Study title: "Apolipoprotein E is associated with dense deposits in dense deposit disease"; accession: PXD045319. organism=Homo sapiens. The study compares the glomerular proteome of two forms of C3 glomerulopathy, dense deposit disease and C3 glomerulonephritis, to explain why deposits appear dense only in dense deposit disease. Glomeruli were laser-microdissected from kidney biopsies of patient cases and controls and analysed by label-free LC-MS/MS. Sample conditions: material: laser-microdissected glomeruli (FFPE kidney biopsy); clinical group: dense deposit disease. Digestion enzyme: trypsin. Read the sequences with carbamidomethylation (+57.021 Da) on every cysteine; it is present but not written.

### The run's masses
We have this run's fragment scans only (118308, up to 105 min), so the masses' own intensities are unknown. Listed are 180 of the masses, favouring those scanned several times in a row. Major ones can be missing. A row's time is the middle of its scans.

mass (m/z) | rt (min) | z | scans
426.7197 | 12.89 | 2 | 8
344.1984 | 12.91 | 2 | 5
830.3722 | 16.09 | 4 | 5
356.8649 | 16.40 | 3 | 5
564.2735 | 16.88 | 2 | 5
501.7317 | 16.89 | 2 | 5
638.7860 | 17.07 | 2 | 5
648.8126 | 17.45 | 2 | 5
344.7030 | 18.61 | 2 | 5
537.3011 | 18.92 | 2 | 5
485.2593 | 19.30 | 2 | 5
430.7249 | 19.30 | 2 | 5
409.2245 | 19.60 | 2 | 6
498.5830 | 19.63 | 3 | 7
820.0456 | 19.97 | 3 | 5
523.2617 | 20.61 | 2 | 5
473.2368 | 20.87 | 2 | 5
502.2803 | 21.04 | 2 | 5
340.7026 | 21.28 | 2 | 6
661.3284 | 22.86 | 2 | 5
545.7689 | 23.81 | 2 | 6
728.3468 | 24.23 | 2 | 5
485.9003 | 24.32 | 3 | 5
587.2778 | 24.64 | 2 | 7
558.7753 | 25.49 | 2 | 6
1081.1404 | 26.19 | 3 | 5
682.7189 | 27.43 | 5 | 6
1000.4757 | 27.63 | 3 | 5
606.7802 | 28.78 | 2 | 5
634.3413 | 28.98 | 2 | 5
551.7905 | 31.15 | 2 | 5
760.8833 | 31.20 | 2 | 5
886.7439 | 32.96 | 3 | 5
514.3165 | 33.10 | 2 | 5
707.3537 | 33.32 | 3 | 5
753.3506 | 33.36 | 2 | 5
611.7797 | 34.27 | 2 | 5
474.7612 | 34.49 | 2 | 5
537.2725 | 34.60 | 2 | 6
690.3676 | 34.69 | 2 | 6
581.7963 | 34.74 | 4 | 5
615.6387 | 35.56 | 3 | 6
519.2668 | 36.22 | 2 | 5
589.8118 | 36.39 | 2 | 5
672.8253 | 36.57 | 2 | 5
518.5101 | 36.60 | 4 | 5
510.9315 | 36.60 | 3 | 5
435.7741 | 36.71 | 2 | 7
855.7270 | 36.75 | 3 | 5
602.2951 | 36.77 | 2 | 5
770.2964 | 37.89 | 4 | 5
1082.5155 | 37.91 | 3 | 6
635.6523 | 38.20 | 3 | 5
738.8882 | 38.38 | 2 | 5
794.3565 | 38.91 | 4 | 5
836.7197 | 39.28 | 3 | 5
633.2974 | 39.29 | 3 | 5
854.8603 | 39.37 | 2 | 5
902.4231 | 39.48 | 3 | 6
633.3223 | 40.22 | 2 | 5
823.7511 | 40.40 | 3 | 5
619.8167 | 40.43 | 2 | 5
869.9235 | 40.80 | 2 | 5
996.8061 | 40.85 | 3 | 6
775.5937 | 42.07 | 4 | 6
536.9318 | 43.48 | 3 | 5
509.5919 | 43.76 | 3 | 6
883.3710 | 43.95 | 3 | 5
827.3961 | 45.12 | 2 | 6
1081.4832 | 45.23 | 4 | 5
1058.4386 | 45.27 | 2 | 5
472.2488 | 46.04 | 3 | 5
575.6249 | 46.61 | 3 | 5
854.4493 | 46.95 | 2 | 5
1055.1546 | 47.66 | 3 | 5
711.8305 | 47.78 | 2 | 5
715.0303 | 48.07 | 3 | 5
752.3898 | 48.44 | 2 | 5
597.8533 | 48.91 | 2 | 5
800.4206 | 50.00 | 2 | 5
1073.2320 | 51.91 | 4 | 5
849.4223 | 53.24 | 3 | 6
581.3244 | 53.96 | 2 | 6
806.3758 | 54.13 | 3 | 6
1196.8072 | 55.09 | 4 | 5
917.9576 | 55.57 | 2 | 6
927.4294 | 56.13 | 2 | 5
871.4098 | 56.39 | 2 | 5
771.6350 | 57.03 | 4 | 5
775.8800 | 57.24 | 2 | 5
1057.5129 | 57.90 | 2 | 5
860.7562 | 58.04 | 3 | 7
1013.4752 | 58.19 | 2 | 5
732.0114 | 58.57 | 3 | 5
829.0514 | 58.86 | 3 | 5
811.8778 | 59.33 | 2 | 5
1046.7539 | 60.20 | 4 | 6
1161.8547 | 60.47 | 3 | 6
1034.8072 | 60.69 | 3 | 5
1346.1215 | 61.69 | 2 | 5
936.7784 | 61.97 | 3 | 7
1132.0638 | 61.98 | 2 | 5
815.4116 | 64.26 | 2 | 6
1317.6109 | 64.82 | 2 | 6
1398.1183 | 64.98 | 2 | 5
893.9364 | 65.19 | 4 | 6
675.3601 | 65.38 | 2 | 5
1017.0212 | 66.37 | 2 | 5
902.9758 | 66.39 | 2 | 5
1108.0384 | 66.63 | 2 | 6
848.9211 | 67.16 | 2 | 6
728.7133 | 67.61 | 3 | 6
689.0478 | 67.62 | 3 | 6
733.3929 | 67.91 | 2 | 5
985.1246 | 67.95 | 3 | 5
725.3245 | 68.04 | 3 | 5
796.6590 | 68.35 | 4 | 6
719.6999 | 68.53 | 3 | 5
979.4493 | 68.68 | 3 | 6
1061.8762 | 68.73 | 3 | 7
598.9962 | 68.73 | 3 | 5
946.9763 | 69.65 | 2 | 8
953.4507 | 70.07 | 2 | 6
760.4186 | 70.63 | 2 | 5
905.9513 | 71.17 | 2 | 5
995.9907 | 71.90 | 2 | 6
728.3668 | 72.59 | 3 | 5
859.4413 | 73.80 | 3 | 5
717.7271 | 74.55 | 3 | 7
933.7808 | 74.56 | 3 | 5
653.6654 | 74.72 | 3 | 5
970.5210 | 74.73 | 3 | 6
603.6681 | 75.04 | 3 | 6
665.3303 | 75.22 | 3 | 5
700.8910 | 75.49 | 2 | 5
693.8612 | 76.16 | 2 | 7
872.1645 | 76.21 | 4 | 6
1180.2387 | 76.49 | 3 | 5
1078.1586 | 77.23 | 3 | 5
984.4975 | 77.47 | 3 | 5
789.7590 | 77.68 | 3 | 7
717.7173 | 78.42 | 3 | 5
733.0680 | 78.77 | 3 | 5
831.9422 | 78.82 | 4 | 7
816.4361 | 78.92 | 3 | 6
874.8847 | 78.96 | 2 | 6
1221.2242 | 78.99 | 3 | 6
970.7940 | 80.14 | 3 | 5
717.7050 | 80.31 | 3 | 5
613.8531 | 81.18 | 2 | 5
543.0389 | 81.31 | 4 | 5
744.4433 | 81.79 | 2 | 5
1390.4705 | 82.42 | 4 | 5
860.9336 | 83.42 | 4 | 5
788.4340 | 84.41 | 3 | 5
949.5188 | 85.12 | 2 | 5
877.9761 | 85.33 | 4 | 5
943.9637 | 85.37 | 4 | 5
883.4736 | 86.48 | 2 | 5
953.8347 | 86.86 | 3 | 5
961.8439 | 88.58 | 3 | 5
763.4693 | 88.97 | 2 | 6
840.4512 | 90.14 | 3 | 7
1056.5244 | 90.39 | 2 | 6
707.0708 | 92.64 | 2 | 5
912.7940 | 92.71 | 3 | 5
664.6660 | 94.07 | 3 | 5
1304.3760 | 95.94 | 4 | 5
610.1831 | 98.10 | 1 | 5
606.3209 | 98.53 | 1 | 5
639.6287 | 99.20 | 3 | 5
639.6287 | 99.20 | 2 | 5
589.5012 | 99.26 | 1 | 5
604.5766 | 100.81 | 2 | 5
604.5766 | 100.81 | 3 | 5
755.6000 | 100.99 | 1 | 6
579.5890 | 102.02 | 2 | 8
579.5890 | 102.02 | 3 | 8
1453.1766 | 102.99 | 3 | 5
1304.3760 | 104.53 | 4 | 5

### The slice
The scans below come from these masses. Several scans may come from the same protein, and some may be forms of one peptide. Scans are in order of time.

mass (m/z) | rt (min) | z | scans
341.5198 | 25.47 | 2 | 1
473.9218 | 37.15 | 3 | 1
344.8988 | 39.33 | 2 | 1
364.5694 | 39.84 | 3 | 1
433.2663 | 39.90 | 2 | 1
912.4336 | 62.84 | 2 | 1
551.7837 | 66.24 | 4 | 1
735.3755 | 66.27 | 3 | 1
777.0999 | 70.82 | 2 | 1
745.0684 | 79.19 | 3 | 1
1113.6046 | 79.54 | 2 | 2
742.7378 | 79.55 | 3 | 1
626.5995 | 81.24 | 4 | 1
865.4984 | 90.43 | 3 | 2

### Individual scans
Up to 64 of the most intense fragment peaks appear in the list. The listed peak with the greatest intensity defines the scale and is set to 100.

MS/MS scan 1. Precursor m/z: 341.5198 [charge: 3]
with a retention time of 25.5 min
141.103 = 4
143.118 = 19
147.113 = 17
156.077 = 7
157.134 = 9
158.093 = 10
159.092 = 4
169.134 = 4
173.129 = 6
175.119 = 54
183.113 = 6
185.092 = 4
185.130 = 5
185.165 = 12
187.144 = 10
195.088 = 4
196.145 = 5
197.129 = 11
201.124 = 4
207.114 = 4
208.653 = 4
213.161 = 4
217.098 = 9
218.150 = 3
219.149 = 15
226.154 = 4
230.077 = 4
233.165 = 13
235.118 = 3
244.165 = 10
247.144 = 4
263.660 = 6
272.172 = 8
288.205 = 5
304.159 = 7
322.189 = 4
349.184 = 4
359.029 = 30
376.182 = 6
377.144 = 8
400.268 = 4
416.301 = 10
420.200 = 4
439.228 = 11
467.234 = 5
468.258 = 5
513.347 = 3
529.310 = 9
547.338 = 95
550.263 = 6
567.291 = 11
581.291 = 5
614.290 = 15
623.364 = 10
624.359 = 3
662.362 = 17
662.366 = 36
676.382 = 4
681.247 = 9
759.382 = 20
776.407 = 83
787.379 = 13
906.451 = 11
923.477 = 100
Annotated peaks:
y1-NH3 158.093
y1 175.119
y3(2+) 208.653
a2 219.149
internal-ND 230.077
b2 247.144
internal-FND 377.144
y3 416.301
y4 547.338
y5 662.366
y6-NH3 759.382
y6 776.407
y7-NH3 906.451
y7 923.477
Ranking: {"VFNDMK(me)VR": "medium, 65%", "another sequence or form": "very low, 35%"}
Source protein: Cofilin-1 (CFL1, P23528) (or a close relative), if the peptide is right

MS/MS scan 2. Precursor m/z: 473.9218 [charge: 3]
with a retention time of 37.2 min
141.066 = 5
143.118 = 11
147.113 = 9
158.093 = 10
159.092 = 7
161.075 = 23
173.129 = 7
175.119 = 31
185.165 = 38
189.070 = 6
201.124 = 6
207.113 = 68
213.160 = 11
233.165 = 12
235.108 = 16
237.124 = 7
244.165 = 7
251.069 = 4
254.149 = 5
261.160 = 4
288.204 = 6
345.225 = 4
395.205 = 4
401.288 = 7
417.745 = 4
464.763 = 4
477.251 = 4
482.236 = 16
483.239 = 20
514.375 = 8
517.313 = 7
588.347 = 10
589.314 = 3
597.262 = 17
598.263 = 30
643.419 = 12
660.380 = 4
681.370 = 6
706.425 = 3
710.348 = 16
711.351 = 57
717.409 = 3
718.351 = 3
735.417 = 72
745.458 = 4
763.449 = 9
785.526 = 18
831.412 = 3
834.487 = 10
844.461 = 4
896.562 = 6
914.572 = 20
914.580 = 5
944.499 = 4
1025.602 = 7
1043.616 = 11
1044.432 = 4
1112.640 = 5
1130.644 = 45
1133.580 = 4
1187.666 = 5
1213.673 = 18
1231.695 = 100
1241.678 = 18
Annotated peaks:
y1-NH3 158.093
a2 161.075
y1 175.119
b2 189.070
y2 288.204
y3 401.288
y4 514.375
y5 643.419
y6 785.526
y7-H2O 896.562
y7 914.572
y8-H2O 1025.602
y8 1043.616
y9-H2O 1112.640
y9 1130.644
y10-H2O 1213.673
y10 1231.695
Ranking: {"GMTSEEK(me)EILIR": "fairly high, 90%"}
Source protein: Periostin (POSTN, Q15063)

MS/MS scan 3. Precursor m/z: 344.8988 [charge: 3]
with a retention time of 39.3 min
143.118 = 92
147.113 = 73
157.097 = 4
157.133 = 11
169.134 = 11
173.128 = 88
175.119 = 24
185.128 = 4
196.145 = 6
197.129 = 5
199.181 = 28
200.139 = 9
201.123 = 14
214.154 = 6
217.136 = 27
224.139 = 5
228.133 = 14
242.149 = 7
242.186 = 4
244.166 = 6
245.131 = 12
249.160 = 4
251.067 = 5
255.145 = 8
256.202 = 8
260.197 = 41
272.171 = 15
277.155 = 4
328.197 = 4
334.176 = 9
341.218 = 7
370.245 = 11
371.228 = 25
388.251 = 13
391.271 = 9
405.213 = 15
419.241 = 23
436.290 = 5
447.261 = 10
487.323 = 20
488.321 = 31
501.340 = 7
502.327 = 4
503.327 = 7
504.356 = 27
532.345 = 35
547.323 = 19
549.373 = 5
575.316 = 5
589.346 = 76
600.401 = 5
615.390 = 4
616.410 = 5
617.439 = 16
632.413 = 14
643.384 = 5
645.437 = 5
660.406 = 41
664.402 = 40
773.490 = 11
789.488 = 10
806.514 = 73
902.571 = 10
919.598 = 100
Annotated peaks:
y1 147.113
a2 199.181
y2-H2O 242.186
y2 260.197
y3-H2O 370.245
y3-NH3 371.228
internal-YIQ 405.213
y4 501.340
a4 504.356
b4 532.345
internal-K(me)YIQ 547.323
a5 617.439
b5 645.437
y5 664.402
b6 773.490
y6-NH3 789.488
y6 806.514
y7-NH3 902.571
y7 919.598
Ranking: {"LIK(me)YIQIK": "fairly high, 90%"}
Source protein: Periostin (POSTN, Q15063)

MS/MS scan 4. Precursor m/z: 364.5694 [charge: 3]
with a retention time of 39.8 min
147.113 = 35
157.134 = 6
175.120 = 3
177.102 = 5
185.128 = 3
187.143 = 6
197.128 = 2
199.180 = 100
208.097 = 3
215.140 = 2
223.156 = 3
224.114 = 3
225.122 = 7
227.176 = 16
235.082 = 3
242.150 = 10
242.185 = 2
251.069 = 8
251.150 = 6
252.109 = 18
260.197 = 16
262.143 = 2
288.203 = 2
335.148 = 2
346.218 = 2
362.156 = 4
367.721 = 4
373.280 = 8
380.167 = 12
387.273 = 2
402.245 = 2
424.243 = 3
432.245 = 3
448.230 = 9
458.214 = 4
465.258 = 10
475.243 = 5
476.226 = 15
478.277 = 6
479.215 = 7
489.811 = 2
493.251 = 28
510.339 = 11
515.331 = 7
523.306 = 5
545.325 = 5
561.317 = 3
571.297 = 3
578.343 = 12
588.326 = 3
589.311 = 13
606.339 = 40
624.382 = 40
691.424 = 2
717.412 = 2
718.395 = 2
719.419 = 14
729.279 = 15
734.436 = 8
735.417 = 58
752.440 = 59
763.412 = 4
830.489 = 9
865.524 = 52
Annotated peaks:
y1 147.113
y3(2+) 187.143
a2 199.180
internal-HI-CO 223.156
internal-NH-CO 224.114
b2 227.176
internal-LQ 242.150
y2-H2O 242.185
internal-HI 251.150
internal-NH 252.109
y2 260.197
y3 373.280
internal-QNH 380.167
internal-NHIL 478.277
y8(2+) 489.811
internal-LQNH 493.251
y4 510.339
y5 624.382
a6 691.424
b6 719.419
y6-NH3 735.417
y6 752.440
y7 865.524
Ranking: {"LILQNHILK": "high, 99%"}
Source protein: Periostin (POSTN, Q15063)

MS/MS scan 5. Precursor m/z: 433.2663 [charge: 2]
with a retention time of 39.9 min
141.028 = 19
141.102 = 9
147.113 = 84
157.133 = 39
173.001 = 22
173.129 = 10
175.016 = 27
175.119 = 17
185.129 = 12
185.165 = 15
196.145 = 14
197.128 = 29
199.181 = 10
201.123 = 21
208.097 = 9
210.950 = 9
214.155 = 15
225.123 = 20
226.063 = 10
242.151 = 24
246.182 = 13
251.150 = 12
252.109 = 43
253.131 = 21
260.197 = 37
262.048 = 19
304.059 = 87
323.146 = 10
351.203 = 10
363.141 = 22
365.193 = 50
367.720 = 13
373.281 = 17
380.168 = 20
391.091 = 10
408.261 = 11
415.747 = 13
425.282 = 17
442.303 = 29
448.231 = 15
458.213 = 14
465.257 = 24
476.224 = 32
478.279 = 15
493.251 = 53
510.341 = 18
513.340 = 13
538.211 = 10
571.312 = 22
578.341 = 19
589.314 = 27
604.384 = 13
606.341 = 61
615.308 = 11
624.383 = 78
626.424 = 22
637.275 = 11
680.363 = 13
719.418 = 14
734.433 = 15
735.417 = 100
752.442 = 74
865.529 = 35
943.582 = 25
Compared with scan 4, the neutral mass is about 226.17 Da lighter. The peaks in common include scan 4's y1, y2, y3, y4, y5 and y6. Shifted by that mass: that scan's b6 to 493.251 (b4 here).
Annotated peaks:
y1 147.113
a2 214.155
b2-NH3 225.123
b2 242.151
internal-HI 251.150
internal-NH 252.109
y2 260.197
internal-NHI 365.193
y3 373.281
internal-QNH 380.168
a4 465.257
b4-NH3 476.224
internal-NHIL 478.279
b4 493.251
y4 510.341
a5 578.341
b5-NH3 589.314
b5 606.341
y5 624.383
b6 719.418
y6-NH3 735.417
y6 752.442
prec 865.529
Ranking: {"LQNHILK": "high, 99%"}
Source protein: Periostin (POSTN, Q15063)

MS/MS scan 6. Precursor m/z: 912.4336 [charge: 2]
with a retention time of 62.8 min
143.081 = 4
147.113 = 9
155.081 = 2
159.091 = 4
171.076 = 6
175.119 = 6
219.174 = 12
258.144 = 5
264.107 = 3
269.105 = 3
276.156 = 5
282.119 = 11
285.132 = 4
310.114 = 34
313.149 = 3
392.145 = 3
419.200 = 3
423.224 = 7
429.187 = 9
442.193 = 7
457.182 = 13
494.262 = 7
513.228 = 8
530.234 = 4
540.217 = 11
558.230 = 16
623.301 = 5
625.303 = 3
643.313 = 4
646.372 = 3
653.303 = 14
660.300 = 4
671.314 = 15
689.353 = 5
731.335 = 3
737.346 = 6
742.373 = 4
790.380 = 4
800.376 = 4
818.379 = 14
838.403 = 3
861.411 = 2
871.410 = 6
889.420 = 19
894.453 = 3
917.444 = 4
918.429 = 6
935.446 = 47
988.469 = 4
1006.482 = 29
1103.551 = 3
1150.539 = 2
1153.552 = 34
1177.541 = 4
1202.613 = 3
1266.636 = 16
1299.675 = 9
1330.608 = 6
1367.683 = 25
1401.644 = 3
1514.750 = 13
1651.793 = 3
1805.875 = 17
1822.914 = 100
Annotated peaks:
y1 147.113
y2-H2O 258.144
y2 276.156
a3 282.119
internal-HF 285.132
b3 310.114
internal-PTN 313.149
y3 423.224
a4 429.187
internal-PTNE 442.193
b4 457.182
y4 494.262
internal-PTNEA 513.228
a5 530.234
b5-H2O 540.217
b5 558.230
y5 623.301
y11-NH3(2+) 625.303
b6-H2O 653.303
internal-PTNEAF 660.300
b6 671.314
y6 737.346
b7-H2O 800.376
b7 818.379
b8-H2O 871.410
b8 889.420
y8-H2O 917.444
y8 935.446
y9-H2O 988.469
y9 1006.482
y10 1153.552
y11 1266.636
b12 1330.608
y12 1367.683
b13 1401.644
y13 1514.750
Ranking: {"DGHFTLFAPTNEAFEK": "high, 99%"}
Source protein: Periostin (POSTN, Q15063)

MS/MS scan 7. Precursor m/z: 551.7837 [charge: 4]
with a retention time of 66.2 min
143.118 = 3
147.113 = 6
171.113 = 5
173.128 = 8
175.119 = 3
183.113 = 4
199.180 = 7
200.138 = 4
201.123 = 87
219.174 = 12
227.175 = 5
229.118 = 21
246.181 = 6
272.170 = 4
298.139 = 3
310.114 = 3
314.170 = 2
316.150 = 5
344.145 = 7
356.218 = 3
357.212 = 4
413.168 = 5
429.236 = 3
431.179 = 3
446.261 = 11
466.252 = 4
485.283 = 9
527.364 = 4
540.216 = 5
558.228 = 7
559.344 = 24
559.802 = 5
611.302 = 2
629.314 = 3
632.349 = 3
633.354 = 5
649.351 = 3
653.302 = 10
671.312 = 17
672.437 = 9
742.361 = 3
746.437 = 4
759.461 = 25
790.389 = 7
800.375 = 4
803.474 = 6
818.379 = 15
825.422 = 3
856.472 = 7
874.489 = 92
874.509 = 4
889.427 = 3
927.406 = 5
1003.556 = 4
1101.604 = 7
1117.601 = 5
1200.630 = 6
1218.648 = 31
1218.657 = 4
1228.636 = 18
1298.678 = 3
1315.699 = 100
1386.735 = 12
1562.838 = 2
Compared with scan 6, the neutral mass is about 380.25 Da heavier. Shared peaks include that scan's b3, b5, b6, b7 and b8. Shifted by that mass: that scan's y1 to 527.364 (y4 here), y3 to 803.474 (y6 here), y4 to 874.509 (y7 here), y5 to 1003.556 (y8 here), y6 to 1117.601 (y9 here).
Annotated peaks:
y1 175.119
y2 272.170
b3 310.114
y4 527.364
b5-H2O 540.216
b5 558.228
y16(3+) 632.349
y11-H2O(2+) 649.351
b6-H2O 653.302
b6 671.312
a7 790.389
b7-H2O 800.375
y6 803.474
b7 818.379
y7 874.509
b8 889.427
y8 1003.556
y9 1117.601
y10-H2O 1200.630
y10 1218.648
y11-NH3 1298.678
y11 1315.699
y12 1386.735
Ranking: {"DGHFTLFAPTNEAFEK(me)LPR": "fairly high, 85%", "another sequence or form": "very low, 15%"}
Source protein: Periostin (POSTN, Q15063)

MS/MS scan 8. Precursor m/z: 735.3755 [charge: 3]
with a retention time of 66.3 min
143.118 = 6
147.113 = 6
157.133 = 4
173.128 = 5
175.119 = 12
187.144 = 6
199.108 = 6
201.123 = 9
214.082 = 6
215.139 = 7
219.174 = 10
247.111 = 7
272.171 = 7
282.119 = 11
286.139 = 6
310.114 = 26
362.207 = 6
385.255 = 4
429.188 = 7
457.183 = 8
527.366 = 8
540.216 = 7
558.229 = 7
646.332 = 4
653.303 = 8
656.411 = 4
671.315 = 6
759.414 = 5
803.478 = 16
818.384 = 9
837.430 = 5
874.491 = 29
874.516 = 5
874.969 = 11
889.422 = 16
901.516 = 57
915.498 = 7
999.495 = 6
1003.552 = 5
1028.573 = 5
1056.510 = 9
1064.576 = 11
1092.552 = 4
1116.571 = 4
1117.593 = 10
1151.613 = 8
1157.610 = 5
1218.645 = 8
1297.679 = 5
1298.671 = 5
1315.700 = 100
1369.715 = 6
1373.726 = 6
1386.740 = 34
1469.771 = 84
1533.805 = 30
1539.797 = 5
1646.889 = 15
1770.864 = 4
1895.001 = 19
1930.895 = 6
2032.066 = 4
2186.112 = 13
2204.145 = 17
Same neutral mass as scan 7, at another charge and at about the same time. Shared peaks include scan 7's y4, y6, y7, y8, y9, y10, y11 and y12.
Annotated peaks:
y1 175.119
internal-TL-CO 187.144
internal-PT 199.108
internal-TL 215.139
y2 272.171
a3 282.119
b3 310.114
internal-FTL 362.207
y3 385.255
a4 429.188
b4 457.183
y4 527.366
b5-H2O 540.216
b5 558.229
b6-H2O 653.303
y5 656.411
b6 671.315
y6 803.478
b7 818.384
y7 874.516
b8 889.422
y8 1003.552
y9 1117.593
y10 1218.645
y11-H2O 1297.679
y11-NH3 1298.671
y11 1315.700
y12-NH3 1369.715
y12 1386.740
y13 1533.805
y14 1646.889
y16 1895.001
y17 2032.066
Ranking: {"DGHFTLFAPTNEAFEK(me)LPR": "fairly high, 90%"}
Source protein: Periostin (POSTN, Q15063)

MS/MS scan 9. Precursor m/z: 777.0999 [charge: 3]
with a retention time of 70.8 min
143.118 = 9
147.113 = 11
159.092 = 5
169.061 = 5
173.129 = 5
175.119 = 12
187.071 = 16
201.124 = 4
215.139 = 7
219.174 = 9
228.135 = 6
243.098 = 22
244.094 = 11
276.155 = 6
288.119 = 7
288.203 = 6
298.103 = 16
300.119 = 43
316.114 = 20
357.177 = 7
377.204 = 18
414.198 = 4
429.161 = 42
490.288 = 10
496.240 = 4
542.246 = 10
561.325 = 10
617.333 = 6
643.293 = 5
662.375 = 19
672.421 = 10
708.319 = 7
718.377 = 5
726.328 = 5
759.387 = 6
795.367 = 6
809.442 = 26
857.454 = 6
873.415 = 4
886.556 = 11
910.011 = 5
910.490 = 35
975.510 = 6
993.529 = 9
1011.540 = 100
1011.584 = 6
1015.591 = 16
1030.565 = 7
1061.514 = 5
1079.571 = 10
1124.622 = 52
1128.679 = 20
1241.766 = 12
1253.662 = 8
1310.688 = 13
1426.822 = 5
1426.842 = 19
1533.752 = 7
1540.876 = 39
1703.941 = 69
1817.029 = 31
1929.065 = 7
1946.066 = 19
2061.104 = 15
Annotated peaks:
y1 175.119
internal-IGG 228.135
y2 288.203
internal-LNE 357.177
internal-GLNE 414.198
b5-NH3 496.240
y6 672.421
y8 886.556
y9 1015.591
y18(2+) 1030.565
y10 1128.679
y11 1241.766
y13 1426.842
y14 1540.876
y15 1703.941
y16 1817.029
y17-NH3 1929.065
y17 1946.066
Ranking: {"VGLNELYNGQILETIGGK(me)QLR": "fairly high, 85%", "another sequence or form": "very low, 15%"}
Source protein: Periostin (POSTN, Q15063)

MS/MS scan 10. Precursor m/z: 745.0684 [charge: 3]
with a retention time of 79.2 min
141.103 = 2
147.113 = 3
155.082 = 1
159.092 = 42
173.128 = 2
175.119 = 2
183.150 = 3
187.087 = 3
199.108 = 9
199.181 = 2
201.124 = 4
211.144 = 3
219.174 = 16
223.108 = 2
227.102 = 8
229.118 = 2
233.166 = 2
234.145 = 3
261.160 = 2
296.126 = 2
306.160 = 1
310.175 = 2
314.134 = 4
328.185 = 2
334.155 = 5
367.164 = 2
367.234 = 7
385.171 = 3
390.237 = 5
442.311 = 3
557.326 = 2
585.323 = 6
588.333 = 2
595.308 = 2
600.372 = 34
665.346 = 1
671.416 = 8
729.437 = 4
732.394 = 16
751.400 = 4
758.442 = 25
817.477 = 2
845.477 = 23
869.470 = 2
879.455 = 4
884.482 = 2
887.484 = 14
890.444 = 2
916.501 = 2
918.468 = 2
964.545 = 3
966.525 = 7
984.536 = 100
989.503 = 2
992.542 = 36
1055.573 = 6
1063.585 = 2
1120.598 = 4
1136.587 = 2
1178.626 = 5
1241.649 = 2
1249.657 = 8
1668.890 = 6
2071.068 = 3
Annotated peaks:
y1 147.113
W immonium 159.092
internal-PL-CO 183.150
b3(2+) 187.087
internal-PE-CO 199.108
internal-DL-CO 201.124
internal-PL 211.144
internal-PE 227.102
internal-DL 229.118
internal-FI-CO 233.166
y2 234.145
internal-FI 261.160
internal-PES-H2O 296.126
internal-FW-CO 306.160
internal-PES 314.134
internal-DLV 328.185
internal-FW 334.155
internal-PLK(fo) 367.234
internal-APES 385.171
y3 390.237
a5 557.326
b5 585.323
internal-PESAPL 595.308
y5 600.372
b11-NH3(2+) 665.346
y6 671.416
b6 732.394
y13(2+) 751.400
y7 758.442
a7 817.477
b7 845.477
y8-H2O 869.470
y8 887.484
a8 964.545
y9-H2O 966.525
y9 984.536
b8 992.542
y10 1055.573
b9 1178.626
y11 1241.649
b10 1249.657
Ranking: {"KEDLVFIFWAPESAPLK(fo)SK": "fairly high, 90%"}
Source protein: Cofilin-1 (CFL1, P23528) (or a close relative)

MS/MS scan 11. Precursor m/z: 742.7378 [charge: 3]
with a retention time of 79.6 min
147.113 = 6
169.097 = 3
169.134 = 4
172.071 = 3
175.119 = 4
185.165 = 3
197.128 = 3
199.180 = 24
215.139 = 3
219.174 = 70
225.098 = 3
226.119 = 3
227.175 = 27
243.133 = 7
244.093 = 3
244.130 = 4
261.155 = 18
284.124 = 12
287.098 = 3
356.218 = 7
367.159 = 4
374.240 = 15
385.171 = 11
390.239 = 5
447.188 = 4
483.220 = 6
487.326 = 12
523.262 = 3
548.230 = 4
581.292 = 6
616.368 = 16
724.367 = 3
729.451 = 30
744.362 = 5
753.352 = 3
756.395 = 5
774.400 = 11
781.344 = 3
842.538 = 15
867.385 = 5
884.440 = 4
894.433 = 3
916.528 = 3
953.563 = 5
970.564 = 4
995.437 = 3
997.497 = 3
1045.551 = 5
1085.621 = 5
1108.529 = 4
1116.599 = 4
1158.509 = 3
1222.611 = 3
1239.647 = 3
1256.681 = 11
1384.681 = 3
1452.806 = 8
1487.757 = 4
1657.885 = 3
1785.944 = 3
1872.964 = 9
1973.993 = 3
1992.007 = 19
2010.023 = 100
Annotated peaks:
y1 147.113
a2 199.180
b2 227.175
y2-NH3 244.130
y2 261.155
internal-PAD 284.124
internal-GND 287.098
internal-LLE 356.218
y3 374.240
internal-PADT 385.171
b3 390.239
internal-YPAD 447.188
internal-PVGND 483.220
y4 487.326
internal-PADTPV 581.292
y5 616.368
y6 729.451
b7-H2O 756.395
b7 774.400
y7 842.538
y8-NH3 953.563
y9 1085.621
y11-NH3 1239.647
y11 1256.681
b13 1384.681
y13 1452.806
Ranking: {"LLYPADTPVGNDQLLEILNK": "high, 99%"}
Source protein: Periostin (POSTN, Q15063)

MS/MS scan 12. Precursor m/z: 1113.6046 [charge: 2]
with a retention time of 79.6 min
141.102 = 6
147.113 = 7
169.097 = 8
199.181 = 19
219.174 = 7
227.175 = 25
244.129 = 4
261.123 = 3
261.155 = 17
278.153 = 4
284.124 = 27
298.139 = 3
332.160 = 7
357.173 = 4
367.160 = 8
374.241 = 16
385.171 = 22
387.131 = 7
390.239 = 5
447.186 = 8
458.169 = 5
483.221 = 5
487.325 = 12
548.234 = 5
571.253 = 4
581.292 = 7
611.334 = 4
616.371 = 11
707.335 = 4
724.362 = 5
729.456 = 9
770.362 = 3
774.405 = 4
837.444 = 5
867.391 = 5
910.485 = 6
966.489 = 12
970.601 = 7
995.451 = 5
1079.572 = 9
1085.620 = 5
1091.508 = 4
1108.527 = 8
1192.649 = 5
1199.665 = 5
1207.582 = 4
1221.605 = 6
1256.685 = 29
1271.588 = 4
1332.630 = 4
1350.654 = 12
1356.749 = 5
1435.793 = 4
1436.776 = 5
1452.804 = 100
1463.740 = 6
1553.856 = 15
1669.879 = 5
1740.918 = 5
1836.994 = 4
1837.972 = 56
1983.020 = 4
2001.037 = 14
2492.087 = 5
The same neutral mass as scan 11, at another charge and at about the same time. Shared peaks include scan 11's y2, y3, y4, y5, y6, y9, y11 and y13.
Annotated peaks:
internal-PA-CO 141.102
y1 147.113
internal-PA 169.097
a2 199.181
b2 227.175
y2-NH3 244.129
internal-YP 261.123
y2 261.155
internal-PAD 284.124
internal-YPA 332.160
y3 374.241
internal-PADT 385.171
b3 390.239
internal-YPAD 447.186
internal-PVGND 483.221
y4 487.325
internal-PADTPV 581.292
y5 616.371
y6 729.456
b7 774.405
y17-NH3(2+) 910.485
y8 970.601
y9 1085.620
y10 1199.665
y11 1256.685
y13-NH3 1435.793
y13 1452.804
y14 1553.856
y18-NH3 1983.020
Ranking: {"LLYPADTPVGNDQLLEILNK": "high, 99%"}
Source protein: Periostin (POSTN, Q15063)

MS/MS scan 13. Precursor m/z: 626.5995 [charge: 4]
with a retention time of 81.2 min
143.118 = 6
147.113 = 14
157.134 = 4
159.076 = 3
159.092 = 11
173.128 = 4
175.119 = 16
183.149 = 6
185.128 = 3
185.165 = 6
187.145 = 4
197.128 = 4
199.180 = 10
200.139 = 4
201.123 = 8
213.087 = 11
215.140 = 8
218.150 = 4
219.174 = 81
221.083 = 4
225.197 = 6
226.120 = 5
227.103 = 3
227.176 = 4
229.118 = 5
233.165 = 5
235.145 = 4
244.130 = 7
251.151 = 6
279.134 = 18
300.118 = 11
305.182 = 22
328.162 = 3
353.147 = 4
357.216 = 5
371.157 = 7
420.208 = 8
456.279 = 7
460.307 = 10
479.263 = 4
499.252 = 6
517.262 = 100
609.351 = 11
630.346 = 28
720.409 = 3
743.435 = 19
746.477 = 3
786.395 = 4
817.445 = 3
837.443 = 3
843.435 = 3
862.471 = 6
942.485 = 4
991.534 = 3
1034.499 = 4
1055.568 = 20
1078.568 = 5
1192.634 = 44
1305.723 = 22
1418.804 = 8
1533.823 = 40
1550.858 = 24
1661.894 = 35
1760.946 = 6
Annotated peaks:
y1 147.113
internal-SA 159.076
internal-LI-CO 199.180
y2-H2O 200.139
y2-NH3 201.123
internal-PD 213.087
y2 218.150
b2-H2O 226.120
b2-NH3 227.103
internal-LI 227.176
internal-DI 229.118
b2 244.130
internal-IH 251.151
internal-PDS 300.118
y3 305.182
b3 357.216
internal-PDSA 371.157
y4 420.208
b4 456.279
internal-HLID 479.263
y5-H2O 499.252
y5 517.262
y6 630.346
y7 743.435
b7 786.395
b8 843.435
b9 942.485
b10 1055.568
b11 1192.634
b12 1305.723
b13 1418.804
b14 1533.823
b15 1661.894
b16 1760.946
Ranking: {"KDIVTNN(deam)GVIHLIDQVLIPDSAK": "medium, 80%", "KDIVTN(deam)NGVIHLIDQVLIPDSAK": "very low, 15%"}
Source protein: Periostin (POSTN, Q15063)

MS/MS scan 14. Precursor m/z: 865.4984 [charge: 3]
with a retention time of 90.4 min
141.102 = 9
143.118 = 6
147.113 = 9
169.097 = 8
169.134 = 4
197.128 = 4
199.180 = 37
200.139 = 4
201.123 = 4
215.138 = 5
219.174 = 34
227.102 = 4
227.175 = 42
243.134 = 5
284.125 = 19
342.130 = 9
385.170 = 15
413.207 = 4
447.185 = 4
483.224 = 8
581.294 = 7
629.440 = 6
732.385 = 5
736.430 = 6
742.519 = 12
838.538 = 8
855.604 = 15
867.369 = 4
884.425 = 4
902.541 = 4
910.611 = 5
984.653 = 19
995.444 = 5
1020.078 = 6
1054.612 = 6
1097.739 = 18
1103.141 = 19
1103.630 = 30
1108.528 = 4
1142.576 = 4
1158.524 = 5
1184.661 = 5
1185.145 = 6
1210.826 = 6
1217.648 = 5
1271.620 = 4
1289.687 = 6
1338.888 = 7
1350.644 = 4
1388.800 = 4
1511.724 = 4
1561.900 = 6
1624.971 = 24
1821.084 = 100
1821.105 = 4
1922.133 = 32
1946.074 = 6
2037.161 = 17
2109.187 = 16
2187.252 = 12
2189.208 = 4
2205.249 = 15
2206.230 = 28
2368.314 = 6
Compared with scan 12, this peptide measures about 368.28 Da heavier. The peaks in common include that scan's b2 and y1. Shifted by that mass: that scan's y2 to 629.440 (y5 here), y3 to 742.519 (y6 here), y4 to 855.604 (y7 here), y5 to 984.653 (y8 here), y6 to 1097.739 (y9 here).
Annotated peaks:
internal-PA-CO 141.102
y1 147.113
internal-PA 169.097
internal-PV-CO 169.134
internal-PV 197.128
a2 199.180
internal-LE-CO 215.138
b2 227.175
internal-LE 243.134
internal-PAD 284.125
internal-PADT 385.170
internal-DTPV 413.207
internal-YPAD 447.185
internal-PVGND 483.224
internal-PADTPV 581.294
y5 629.440
y6 742.519
y7 855.604
y16-NH3(2+) 902.541
y8 984.653
y19(2+) 1054.612
y9 1097.739
y20(2+) 1103.141
y21(2+) 1184.661
y10 1210.826
y11 1338.888
y14 1624.971
y16 1821.084
y17 1922.133
y18 2037.161
y20-H2O 2187.252
y20 2205.249
y21 2368.314
Ranking: {"LLYPADTPVGNDQLLEILNK(me)LIK": "medium, 80%", "LLYPADTPVGNDQLLEILNKLIK(me)": "very low, 5%", "another sequence or form": "very low, 15%"}
Source protein: Periostin (POSTN, Q15063)

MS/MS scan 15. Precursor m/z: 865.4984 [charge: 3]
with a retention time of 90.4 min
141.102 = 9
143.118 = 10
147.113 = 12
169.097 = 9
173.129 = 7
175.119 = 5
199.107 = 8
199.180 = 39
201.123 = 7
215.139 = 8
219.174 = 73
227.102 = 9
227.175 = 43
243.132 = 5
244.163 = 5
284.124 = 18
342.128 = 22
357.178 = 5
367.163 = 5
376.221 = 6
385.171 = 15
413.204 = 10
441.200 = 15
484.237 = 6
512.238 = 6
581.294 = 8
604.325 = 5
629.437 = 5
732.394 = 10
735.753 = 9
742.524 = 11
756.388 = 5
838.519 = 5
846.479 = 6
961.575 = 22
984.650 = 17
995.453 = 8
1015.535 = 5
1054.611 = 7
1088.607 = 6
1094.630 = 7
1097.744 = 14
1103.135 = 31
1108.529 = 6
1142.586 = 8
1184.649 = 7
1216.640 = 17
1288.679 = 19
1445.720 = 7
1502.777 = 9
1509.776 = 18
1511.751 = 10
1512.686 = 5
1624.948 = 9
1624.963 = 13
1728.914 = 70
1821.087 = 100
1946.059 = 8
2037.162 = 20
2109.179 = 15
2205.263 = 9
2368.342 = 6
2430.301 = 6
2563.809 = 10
Relative to scan 12, the neutral mass is about 368.28 Da heavier. Shared peaks include that scan's b2 and y1. Shifted by that mass: that scan's y2 to 629.437 (y5 here), y3 to 742.524 (y6 here), y5 to 984.650 (y8 here), y6 to 1097.744 (y9 here), y11 to 1624.963 (y14 here).
Annotated peaks:
internal-PA-CO 141.102
y1 147.113
internal-PA 169.097
internal-TP 199.107
a2 199.180
b2 227.175
internal-PAD 284.124
internal-DQL 357.178
internal-PADT 385.171
internal-DTPV 413.204
internal-PADTPV 581.294
y5 629.437
y6 742.524
b7-H2O 756.388
y17(2+) 961.575
y8 984.650
y19(2+) 1054.611
y20-NH3(2+) 1094.630
y9 1097.744
y20(2+) 1103.135
y21(2+) 1184.649
y14 1624.963
y16 1821.087
y18 2037.162
y20 2205.263
y21 2368.342
Ranking: {"LLYPADTPVGNDQLLEILNK(me)LIK": "medium, 80%", "another sequence or form": "very low, 20%"}
Source protein: Periostin (POSTN, Q15063), if the peptide is right

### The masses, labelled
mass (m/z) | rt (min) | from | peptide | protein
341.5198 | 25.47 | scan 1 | VFNDMK(me)VR (uncertain) | CFL1 (or a close relative), if the peptide is right
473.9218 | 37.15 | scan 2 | GMTSEEK(me)EILIR | POSTN
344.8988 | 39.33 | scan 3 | LIK(me)YIQIK | POSTN
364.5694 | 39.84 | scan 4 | LILQNHILK | POSTN
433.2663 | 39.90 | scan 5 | LQNHILK | POSTN
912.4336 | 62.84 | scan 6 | DGHFTLFAPTNEAFEK | POSTN
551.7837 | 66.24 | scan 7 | DGHFTLFAPTNEAFEK(me)LPR | POSTN
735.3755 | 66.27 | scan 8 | DGHFTLFAPTNEAFEK(me)LPR | POSTN
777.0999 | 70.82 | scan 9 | VGLNELYNGQILETIGGK(me)QLR | POSTN
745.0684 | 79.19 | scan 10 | KEDLVFIFWAPESAPLK(fo)SK | CFL1 (or a close relative)
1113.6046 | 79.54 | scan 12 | LLYPADTPVGNDQLLEILNK | POSTN
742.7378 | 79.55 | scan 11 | LLYPADTPVGNDQLLEILNK | POSTN
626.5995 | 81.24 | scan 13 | KDIVTNN(deam)GVIHLIDQVLIPDSAK (site uncertain) | POSTN
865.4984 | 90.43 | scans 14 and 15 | LLYPADTPVGNDQLLEILNK(me)LIK (uncertain) | POSTN, if the peptide is right

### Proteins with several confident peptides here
- Scans 2, 3, 4, 5, 6, 7, 8, 9, 11, 12, 13 and 14: 10 peptides of Periostin (POSTN, Q15063). These scans cover residues 266-284, 349-371, 427-435, 438-458, 543-554 and 627-654 of its 836 residues. Scan 15 may belong here too.